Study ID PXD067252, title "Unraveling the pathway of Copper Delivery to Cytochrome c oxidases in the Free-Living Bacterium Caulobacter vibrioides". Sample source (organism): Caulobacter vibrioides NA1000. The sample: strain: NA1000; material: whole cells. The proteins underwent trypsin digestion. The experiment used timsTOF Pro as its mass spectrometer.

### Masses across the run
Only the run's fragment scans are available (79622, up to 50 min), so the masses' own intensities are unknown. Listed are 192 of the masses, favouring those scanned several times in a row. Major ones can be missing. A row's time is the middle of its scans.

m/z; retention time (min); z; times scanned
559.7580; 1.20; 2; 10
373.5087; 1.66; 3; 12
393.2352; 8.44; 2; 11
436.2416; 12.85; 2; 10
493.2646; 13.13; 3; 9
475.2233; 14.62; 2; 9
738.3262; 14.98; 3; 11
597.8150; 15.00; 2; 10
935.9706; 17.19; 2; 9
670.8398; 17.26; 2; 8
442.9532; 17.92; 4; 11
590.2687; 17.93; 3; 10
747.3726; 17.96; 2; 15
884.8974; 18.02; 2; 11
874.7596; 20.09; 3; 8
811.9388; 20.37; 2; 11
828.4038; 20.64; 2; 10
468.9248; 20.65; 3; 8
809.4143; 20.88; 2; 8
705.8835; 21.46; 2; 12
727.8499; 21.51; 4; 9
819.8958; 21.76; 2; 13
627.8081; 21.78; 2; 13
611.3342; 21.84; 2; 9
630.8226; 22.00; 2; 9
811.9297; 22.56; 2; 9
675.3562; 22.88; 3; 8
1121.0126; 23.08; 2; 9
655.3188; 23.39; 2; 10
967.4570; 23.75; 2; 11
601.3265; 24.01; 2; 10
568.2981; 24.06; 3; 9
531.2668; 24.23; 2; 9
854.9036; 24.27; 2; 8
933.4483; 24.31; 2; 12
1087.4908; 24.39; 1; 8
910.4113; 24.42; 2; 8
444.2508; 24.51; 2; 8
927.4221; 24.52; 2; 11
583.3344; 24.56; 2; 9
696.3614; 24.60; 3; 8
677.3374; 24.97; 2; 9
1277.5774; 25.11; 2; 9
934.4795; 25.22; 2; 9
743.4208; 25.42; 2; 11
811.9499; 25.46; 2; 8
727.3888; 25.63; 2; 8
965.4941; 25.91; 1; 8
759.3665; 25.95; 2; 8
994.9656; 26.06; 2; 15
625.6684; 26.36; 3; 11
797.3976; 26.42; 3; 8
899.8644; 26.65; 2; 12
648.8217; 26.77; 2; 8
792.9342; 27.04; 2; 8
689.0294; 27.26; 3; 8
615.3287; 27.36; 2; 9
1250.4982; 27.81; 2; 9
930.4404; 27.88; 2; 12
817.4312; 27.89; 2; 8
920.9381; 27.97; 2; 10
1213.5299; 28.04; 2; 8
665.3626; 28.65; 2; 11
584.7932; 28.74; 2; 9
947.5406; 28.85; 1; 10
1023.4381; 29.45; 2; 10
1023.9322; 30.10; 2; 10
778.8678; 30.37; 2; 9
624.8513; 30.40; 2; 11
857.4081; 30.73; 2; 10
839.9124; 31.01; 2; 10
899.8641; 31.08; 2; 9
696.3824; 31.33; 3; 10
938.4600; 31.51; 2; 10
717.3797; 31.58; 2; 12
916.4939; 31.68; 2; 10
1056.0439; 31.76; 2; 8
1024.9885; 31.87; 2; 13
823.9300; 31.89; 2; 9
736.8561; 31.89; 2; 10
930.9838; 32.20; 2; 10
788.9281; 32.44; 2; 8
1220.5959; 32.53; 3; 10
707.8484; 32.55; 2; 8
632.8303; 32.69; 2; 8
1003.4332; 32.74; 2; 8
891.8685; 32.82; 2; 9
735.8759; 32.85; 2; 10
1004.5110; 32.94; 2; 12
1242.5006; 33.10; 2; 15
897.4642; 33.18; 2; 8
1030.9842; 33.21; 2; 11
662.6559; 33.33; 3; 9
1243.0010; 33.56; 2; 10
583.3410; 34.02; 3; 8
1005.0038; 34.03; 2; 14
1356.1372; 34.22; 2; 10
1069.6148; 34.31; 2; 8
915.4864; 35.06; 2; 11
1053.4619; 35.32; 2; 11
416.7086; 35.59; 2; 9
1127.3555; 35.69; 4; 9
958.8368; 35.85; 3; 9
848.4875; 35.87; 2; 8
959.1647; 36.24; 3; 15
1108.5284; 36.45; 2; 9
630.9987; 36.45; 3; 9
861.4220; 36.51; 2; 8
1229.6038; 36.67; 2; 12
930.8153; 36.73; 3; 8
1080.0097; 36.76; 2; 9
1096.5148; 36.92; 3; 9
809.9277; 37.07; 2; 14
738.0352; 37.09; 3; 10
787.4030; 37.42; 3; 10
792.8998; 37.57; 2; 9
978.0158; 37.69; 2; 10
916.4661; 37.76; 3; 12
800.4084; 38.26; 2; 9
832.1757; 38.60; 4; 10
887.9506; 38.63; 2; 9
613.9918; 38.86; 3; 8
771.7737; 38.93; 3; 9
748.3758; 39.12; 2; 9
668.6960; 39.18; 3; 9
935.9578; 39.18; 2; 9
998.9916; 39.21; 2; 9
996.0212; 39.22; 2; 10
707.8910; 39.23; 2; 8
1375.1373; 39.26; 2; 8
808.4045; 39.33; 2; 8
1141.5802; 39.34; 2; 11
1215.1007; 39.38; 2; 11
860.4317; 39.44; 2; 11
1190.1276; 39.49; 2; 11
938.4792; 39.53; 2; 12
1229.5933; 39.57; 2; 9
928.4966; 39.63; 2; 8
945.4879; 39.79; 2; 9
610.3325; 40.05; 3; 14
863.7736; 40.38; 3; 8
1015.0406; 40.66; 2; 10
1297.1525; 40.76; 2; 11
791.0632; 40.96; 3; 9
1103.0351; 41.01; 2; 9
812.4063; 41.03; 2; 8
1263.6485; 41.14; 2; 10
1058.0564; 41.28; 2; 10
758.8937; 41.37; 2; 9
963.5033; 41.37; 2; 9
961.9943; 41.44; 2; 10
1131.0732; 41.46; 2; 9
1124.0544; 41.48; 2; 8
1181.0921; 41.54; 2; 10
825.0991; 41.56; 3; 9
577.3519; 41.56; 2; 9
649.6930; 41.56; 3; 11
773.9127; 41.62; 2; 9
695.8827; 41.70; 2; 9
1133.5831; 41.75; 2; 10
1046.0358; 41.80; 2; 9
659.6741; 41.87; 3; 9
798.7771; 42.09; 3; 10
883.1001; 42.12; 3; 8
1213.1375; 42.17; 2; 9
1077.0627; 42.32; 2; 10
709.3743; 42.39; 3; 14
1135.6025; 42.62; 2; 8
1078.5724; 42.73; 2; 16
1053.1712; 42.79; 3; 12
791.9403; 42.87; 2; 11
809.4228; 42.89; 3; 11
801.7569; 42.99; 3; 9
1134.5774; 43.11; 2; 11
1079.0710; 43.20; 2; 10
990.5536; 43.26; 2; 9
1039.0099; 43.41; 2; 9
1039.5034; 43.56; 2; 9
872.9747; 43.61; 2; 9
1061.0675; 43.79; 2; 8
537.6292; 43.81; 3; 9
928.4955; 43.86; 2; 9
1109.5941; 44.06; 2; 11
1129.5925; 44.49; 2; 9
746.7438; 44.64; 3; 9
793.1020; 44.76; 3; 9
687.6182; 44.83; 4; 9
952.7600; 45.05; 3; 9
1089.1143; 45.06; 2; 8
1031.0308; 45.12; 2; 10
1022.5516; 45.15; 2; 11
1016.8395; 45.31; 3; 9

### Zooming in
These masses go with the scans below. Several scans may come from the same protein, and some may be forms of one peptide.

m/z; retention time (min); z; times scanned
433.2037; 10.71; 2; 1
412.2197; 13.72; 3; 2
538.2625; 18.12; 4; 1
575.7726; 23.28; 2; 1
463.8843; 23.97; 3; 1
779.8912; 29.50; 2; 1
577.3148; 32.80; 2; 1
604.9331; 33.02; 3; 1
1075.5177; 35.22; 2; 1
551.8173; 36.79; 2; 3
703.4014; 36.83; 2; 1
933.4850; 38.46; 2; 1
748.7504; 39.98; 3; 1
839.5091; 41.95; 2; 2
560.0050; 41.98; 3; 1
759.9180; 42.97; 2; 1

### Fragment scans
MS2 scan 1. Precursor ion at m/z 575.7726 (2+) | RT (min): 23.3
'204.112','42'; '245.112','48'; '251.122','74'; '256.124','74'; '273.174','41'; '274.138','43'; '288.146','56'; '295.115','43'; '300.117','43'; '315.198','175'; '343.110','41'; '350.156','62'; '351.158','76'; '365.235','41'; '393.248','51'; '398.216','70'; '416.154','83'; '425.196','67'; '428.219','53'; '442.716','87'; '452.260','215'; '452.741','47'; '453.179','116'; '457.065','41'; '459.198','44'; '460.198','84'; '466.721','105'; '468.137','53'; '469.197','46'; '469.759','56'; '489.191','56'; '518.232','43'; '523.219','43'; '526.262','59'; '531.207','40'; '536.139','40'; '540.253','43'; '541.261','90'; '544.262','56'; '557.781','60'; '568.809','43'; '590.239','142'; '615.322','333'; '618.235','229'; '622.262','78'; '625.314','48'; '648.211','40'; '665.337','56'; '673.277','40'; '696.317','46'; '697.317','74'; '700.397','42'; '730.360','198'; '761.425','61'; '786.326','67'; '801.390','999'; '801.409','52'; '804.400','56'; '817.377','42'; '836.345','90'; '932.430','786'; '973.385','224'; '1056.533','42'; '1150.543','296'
Fragment annotation:
315.198  y3
452.260  y4
615.322  y5
730.360  y6
801.390  y7
932.430  y8
466.721  y8^2
540.253  y9^2
350.156  b3
836.345  b7
1150.543  p
416.154  int. DYH
Proposed peptide: AFMADYHPAK
Confidence: confident

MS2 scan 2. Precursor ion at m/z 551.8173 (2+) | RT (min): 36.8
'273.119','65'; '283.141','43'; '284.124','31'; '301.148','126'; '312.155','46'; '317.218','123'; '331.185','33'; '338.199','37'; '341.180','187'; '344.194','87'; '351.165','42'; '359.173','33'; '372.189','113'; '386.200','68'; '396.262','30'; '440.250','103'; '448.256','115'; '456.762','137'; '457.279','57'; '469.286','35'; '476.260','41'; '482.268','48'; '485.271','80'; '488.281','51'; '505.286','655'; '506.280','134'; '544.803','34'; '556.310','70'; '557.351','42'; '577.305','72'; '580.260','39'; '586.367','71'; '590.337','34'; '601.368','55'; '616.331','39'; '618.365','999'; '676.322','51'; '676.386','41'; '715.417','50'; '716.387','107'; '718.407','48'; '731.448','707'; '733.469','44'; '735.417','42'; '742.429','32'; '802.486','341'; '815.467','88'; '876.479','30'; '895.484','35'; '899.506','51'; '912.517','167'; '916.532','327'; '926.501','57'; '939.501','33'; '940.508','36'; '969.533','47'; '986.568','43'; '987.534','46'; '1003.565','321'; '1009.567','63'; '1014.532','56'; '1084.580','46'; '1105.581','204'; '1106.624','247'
Fragment annotation:
317.218  y3
448.256  y4
505.286  y5
618.365  y6
731.448  y7
802.486  y8
916.532  y9
1003.565  y10
301.148  b3
372.189  b4
485.271  b5
899.506  y9-17
283.141  b3-18
284.124  b3-17
939.501  b10-17
344.194  a4
457.279  a5
273.119  int. SNA
359.173  int. LGMG
940.508  b10-17 M+1
Proposed peptide: VSNALLGMGIK
Confidence: confident

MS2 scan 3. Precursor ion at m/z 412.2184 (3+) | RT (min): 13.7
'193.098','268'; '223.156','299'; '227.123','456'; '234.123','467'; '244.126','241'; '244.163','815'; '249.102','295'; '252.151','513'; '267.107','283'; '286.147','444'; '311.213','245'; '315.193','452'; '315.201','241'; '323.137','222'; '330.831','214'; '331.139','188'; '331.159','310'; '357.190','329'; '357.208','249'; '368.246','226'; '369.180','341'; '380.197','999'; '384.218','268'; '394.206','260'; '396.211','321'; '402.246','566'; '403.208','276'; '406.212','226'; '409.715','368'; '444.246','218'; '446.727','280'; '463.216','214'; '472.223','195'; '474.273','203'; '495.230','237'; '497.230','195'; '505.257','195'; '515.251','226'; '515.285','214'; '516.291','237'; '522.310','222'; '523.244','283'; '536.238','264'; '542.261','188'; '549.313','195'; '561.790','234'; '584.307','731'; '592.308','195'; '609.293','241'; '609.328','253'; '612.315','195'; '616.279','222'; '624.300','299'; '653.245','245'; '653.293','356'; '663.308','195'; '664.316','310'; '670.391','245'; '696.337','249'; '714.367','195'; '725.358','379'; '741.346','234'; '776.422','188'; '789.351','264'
Fragment annotation:
244.163  y2
315.201  y3
444.246  y4
515.285  y5
380.197  b3
396.211  b7^2
223.156  a2
406.212  p-18^3
Proposed peptide: LHEPDKAEAPK
Confidence: confident

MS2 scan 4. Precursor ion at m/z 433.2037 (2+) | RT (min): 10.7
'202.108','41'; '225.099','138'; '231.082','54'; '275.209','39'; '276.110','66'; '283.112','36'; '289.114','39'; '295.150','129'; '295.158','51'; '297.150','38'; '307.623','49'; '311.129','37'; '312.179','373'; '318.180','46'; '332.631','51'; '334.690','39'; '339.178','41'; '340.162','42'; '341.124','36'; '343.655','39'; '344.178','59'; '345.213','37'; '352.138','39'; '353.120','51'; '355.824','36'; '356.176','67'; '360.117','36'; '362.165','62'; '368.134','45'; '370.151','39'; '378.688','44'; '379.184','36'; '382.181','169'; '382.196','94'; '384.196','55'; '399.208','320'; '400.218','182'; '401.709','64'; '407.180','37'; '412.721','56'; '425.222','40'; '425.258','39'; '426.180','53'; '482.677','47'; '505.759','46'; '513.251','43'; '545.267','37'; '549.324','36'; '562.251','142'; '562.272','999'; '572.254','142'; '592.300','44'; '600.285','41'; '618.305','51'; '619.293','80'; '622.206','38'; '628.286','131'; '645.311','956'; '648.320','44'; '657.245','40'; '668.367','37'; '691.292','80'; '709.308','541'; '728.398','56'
Fragment annotation:
312.179  y2
399.208  y3
562.272  y4
709.308  y5
691.292  b6
295.150  y2-17
382.181  y3-17
645.311  y5-64
Proposed peptide: GVM(ox)YSHR
Confidence: confident

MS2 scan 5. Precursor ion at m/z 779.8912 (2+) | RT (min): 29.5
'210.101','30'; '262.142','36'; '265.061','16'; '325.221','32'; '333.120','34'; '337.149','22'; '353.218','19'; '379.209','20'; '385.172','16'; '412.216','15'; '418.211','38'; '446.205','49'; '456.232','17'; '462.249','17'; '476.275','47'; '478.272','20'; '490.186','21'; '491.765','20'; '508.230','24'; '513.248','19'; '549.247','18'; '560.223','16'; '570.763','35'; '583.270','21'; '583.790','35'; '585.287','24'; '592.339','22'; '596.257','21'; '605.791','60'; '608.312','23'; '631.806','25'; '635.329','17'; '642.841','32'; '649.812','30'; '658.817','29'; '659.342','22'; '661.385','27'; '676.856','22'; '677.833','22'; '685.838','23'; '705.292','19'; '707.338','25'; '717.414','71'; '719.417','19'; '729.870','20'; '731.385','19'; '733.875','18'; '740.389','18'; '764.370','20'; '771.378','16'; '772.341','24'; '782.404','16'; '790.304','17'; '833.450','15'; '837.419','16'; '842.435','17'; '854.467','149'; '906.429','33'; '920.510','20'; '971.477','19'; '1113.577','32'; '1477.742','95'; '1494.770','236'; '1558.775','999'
Fragment annotation:
262.142  y2
476.275  y4
717.414  y7
854.467  y8
491.765  y9^2
1113.577  y10
333.120  b3
446.205  b4
705.292  b6
513.248  b5-64
560.223  b5-17
418.211  a4
771.378  p-17^2
1558.775  p
Proposed peptide: M(ox)QGLMQHGALTLDK
Confidence: confident

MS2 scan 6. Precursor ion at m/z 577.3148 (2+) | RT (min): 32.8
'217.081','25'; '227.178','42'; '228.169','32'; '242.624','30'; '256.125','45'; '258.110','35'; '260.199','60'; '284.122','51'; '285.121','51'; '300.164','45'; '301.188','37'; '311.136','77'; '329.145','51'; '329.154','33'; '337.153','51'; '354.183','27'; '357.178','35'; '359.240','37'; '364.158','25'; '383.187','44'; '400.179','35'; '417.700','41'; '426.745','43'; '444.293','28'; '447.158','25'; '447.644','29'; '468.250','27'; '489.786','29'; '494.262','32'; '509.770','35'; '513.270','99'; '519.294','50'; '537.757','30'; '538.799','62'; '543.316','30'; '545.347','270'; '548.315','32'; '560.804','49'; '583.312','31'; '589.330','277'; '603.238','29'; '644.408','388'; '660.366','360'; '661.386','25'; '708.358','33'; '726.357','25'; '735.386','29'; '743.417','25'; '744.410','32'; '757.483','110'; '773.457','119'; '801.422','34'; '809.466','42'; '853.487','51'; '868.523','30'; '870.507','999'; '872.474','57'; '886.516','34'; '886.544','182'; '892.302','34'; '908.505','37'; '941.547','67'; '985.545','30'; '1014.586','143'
Fragment annotation:
359.240  y3
589.330  y5
660.366  y6
773.457  y7
870.507  y8
941.547  y9
284.122  b3
494.262  b5
853.487  y8-17
426.745  y8-18^2
256.125  a3
583.312  int. PLATEA
Proposed peptide: DPAPLATEALR
Confidence: confident

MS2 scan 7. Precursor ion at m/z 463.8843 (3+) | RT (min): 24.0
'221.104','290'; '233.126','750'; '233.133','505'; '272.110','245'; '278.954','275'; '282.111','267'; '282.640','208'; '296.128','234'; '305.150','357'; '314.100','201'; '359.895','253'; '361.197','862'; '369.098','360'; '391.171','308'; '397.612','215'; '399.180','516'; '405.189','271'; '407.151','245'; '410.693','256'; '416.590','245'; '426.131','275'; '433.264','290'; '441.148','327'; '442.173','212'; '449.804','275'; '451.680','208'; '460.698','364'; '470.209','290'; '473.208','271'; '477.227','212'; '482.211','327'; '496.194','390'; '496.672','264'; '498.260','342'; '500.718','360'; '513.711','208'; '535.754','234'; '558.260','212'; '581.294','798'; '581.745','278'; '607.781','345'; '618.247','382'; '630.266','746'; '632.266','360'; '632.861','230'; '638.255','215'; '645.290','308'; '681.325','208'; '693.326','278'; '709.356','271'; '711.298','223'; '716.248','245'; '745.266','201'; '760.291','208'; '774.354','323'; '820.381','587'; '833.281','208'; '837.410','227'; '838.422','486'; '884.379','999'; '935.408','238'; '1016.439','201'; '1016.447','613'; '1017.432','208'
Fragment annotation:
361.197  y2
498.260  y3
645.290  y4
1016.439  y7
581.294  y4-64
709.356  y5-64
837.410  y6-64
884.379  y6-17
581.745  y8-17^2
630.266  y9-17^2
Proposed peptide: LPYDQQM(ox)HWR
Confidence: fairly confident

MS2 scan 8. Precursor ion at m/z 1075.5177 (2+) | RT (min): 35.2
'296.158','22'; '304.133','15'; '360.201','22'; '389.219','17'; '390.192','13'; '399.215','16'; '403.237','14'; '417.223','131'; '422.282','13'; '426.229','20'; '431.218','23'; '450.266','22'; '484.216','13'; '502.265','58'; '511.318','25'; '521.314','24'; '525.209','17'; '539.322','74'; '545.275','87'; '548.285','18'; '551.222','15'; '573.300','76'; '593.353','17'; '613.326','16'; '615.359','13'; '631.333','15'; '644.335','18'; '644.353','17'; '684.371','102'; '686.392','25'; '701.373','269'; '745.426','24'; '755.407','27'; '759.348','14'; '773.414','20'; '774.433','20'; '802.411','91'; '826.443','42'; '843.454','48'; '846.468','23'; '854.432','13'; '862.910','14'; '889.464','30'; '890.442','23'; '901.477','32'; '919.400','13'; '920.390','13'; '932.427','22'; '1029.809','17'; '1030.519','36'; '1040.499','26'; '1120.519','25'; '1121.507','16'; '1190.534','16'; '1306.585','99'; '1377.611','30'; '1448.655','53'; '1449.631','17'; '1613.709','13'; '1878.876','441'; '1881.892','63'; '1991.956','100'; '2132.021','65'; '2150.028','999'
Fragment annotation:
360.201  y3
417.223  y4
545.275  y5
644.353  y6
701.373  y7
802.411  y8
889.464  y9
1120.519  y11
1306.585  y13
1377.611  y14
1448.655  y15
862.910  y17^2
1878.876  y19
1991.956  y20
426.229  b5
539.322  b6
773.414  b8
901.477  b10
1030.519  b11
1190.534  b12
521.314  b6-18
684.371  b7-18
755.407  b8-18
826.443  b9-18
745.426  a8
2150.028  p
502.265  int. PGLYA
573.300  int. PGLYAA
Proposed peptide: ASLPGLYAAGEC(cam)ASTGVQGANR
Confidence: confident

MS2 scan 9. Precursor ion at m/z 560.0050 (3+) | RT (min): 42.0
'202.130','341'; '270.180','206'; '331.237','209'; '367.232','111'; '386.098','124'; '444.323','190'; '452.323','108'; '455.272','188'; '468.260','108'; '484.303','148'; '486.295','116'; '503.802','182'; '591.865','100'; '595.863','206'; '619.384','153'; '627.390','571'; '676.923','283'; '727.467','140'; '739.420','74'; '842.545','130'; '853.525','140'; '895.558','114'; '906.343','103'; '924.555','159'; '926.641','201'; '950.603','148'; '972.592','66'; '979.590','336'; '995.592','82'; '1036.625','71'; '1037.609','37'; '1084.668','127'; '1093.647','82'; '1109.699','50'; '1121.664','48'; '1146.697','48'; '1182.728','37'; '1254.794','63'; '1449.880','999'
Fragment annotation:
331.237  y3
444.323  y4
1182.728  y10
591.865  y10^2
627.390  y11^2
676.923  y12^2
1449.880  y13
270.180  int. VAV
367.232  int. VPVA
468.260  int. PWIA
Proposed peptide: EVPVAVISRPWIALK
Confidence: fairly confident

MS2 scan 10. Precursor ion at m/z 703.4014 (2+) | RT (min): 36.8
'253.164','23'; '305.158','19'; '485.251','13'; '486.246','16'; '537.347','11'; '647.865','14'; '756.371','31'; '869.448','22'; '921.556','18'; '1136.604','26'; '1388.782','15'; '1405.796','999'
Fragment annotation:
485.251  y3
756.371  y6
869.448  y7
1136.604  y10
537.347  b5
921.556  b9
305.158  y2-17
253.164  b2-17
1405.796  p
Proposed peptide: IRGPIIAAEYFR
Confidence: fairly confident

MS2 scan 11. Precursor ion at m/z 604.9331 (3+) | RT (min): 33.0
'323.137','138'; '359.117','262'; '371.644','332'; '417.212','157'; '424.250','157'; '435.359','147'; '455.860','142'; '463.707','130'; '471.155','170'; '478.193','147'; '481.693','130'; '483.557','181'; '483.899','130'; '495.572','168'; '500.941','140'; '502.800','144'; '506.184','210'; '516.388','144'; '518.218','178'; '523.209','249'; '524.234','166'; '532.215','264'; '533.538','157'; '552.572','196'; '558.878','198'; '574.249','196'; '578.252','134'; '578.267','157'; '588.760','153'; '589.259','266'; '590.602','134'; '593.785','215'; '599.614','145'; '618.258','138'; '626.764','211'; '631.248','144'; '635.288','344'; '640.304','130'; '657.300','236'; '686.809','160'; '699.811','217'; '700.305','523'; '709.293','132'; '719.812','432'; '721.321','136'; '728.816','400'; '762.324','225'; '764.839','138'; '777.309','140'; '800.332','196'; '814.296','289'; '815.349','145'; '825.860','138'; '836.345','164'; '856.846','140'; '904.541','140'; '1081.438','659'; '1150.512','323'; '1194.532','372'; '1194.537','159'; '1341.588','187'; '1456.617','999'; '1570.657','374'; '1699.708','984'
Fragment annotation: none made
Proposed peptide: none found

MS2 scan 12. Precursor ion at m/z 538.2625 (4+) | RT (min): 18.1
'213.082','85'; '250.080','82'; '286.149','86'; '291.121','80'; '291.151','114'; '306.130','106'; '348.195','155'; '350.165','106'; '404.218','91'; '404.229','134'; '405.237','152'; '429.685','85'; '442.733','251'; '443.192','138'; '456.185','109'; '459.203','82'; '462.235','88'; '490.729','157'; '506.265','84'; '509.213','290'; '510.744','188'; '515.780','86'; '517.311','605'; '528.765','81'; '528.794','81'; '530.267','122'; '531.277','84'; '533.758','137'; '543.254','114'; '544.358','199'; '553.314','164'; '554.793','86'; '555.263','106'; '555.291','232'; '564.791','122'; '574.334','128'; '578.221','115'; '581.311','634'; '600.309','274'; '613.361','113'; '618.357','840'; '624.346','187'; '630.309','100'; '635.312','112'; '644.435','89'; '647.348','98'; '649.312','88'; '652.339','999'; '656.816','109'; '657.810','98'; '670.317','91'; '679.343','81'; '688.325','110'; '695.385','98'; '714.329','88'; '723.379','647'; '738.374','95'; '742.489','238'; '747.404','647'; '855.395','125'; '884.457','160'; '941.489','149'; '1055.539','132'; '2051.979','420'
Fragment annotation:
404.229  y4
517.311  y5
618.357  y6
747.404  y7
884.457  y8
442.733  y8^2
941.489  y9
1055.539  y10
656.816  y13^2
2051.979  y20
581.311  b5
291.151  b5^2
652.339  b6
723.379  b7
635.312  b19^3
286.149  y3-17
462.235  y9-18^2
555.263  y11-17^2
553.314  a5
624.346  a6
695.385  a7
533.758  p-17^4
Proposed peptide: PTRPEAANDAANGHETLTGAR with an M+1 precursor
Confidence: fairly confident

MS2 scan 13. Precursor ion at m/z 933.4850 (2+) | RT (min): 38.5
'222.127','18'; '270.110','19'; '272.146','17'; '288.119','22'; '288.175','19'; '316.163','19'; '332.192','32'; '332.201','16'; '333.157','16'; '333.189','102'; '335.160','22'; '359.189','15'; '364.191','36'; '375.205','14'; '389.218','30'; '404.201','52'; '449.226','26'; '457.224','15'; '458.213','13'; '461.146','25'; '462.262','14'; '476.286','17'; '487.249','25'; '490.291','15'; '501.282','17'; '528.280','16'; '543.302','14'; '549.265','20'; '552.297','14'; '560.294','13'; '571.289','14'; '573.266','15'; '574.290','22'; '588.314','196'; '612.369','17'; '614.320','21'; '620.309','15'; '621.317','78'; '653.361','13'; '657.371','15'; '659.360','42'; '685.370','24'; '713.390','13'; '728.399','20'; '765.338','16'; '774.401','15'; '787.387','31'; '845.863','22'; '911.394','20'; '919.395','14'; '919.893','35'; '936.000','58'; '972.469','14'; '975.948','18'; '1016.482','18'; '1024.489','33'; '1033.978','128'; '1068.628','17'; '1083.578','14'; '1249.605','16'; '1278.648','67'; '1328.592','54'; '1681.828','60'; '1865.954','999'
Fragment annotation:
333.189  y2
549.265  y4
620.309  y5
1278.648  y11
1681.828  y15
332.201  b3
389.218  b4
588.314  b6
685.370  b7
574.290  b11^2
659.360  b13^2
316.163  y2-17
571.289  b6-17
657.371  a7
1865.954  p
270.110  int. ATD-18
288.119  int. ATD
333.157  int. FGQ
Proposed peptide: ALFGQAPPIHDVATDWK
Confidence: confident

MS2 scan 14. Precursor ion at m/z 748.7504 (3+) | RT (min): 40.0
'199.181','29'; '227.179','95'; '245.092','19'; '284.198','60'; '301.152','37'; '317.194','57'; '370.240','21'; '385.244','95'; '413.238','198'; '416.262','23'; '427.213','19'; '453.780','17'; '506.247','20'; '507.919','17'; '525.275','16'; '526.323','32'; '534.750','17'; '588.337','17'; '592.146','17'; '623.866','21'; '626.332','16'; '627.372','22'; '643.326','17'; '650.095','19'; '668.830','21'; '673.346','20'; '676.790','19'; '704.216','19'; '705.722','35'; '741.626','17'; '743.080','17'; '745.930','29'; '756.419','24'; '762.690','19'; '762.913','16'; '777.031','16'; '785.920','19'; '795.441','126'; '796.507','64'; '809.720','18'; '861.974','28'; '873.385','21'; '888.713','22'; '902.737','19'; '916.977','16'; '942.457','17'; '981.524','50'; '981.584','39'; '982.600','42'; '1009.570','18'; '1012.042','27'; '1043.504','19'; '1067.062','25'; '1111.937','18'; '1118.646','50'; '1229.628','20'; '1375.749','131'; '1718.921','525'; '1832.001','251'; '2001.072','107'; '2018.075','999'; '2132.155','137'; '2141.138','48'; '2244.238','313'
Fragment annotation:
317.194  y3
416.262  y4
796.507  y8
981.584  y10
1118.646  y11
588.337  y12^2
1375.749  y14
795.441  y16^2
1718.921  y17
1832.001  y18
2018.075  y20
227.179  b2
284.198  b3
413.238  b4
526.323  b5
756.419  b7
199.181  a2
385.244  a4
743.080  p-17^3
2244.238  p
Proposed peptide: LLGEIETLEAGHGQGPILVAAR
Confidence: confident

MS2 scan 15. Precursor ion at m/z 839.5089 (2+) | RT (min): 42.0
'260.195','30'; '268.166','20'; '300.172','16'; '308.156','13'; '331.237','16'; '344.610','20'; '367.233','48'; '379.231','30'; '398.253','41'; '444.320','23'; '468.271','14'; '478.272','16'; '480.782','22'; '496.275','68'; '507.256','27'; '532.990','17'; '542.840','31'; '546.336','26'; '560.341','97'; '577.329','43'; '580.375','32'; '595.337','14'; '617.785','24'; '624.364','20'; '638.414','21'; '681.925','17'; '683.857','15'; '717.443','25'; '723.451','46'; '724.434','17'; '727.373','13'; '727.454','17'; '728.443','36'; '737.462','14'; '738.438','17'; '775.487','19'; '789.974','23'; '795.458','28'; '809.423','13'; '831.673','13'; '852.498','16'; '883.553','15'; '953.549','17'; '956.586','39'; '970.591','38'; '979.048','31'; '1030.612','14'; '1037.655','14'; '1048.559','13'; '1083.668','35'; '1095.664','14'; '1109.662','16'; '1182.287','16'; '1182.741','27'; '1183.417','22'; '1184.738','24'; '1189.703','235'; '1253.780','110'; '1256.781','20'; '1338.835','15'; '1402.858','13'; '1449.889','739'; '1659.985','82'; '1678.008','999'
Same neutral mass as scan 9, at another charge and at about the same time. Shared peaks include scan 9's y3, y4, y10 and y13.
Fragment annotation:
260.195  y2
331.237  y3
444.320  y4
727.454  y6
883.553  y7
970.591  y8
1083.668  y9
1182.741  y10
1253.780  y11
1449.889  y13
496.275  b5
595.337  b6
795.458  b8
953.549  y8-17
308.156  b3-18
478.272  b5-18
577.329  b6-18
1030.612  b10-18
1678.008  p
268.166  int. PVA
367.233  int. VPVA
Proposed peptide: EVPVAVISRPWIALK
Confidence: confident

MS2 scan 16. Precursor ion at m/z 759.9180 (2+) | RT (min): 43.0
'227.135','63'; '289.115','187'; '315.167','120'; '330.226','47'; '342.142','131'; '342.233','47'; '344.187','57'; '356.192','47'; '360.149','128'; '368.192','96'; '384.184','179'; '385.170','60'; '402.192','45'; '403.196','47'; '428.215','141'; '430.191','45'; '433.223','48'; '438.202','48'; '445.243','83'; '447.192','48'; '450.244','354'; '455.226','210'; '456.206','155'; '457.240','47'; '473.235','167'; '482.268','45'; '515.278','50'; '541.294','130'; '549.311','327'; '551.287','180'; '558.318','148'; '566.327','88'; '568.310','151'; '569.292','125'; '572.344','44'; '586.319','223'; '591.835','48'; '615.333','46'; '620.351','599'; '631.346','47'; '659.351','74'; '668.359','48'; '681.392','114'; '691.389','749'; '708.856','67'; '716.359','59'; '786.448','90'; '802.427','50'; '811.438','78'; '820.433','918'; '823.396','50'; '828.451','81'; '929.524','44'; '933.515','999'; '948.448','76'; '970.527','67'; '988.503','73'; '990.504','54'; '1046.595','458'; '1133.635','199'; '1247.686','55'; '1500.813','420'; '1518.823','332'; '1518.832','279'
Fragment annotation:
450.244  y4
549.311  y5
620.351  y6
691.389  y7
820.433  y8
933.515  y9
1046.595  y10
1133.635  y11
1247.686  y12
473.235  b5
586.319  b6
828.451  b8
970.527  b10
433.223  y4-17
802.427  y8-18
558.318  y11-18^2
615.333  y12-18^2
659.351  y13-17^2
368.192  b4-18
455.226  b5-18
456.206  b5-17
568.310  b6-18
569.292  b6-17
681.392  b7-18
445.243  a5
1518.823  p
289.115  int. SNS
315.167  int. NSL
360.149  int. ASNS
Proposed peptide: LASNSLLEAAVFGAR
Confidence: confident

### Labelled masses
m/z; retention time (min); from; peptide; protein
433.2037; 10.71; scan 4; GVM(ox)YSHR; 3-methylmercaptopropionyl-CoA ligase (A0A0H3C895)
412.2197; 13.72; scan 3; LHEPDKAEAPK; 3-methylmercaptopropionyl-CoA ligase (A0A0H3C895)
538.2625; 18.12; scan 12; PTRPEAANDAANGHETLTGAR with an M+1 precursor; gcvPB
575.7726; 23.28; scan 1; AFMADYHPAK; nadB
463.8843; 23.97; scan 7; LPYDQQM(ox)HWR; 3-methylmercaptopropionyl-CoA ligase (A0A0H3C895)
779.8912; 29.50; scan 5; M(ox)QGLMQHGALTLDK; 3-methylmercaptopropionyl-CoA ligase (A0A0H3C895)
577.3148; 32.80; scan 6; DPAPLATEALR; nadB
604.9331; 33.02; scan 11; no label; -
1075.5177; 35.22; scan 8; ASLPGLYAAGEC(cam)ASTGVQGANR; nadB
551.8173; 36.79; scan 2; VSNALLGMGIK; 3-methylmercaptopropionyl-CoA ligase (A0A0H3C895)
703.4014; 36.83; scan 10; IRGPIIAAEYFR; 3-methylmercaptopropionyl-CoA ligase (A0A0H3C895)
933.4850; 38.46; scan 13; ALFGQAPPIHDVATDWK; 3-methylmercaptopropionyl-CoA ligase (A0A0H3C895)
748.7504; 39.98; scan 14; LLGEIETLEAGHGQGPILVAAR; nadB
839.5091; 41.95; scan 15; EVPVAVISRPWIALK; nadD
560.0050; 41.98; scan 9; EVPVAVISRPWIALK; nadD
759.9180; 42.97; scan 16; LASNSLLEAAVFGAR; nadB

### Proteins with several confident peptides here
- Scans 1, 6, 8, 14 and 16: 5 peptides of L-aspartate oxidase (nadB, Q9A4C3). These scans cover residues 245-255, 268-277, 355-391 and 443-464 of its 511 residues.
- Scans 2, 3, 4, 5, 7, 10 and 13: 7 peptides of 3-methylmercaptopropionyl-CoA ligase (CCNA_00970, A0A0H3C895). These scans cover residues 1-14, 52-62, 202-208, 355-364, 398-409, 706-716 and 846-862 of its 1006 residues.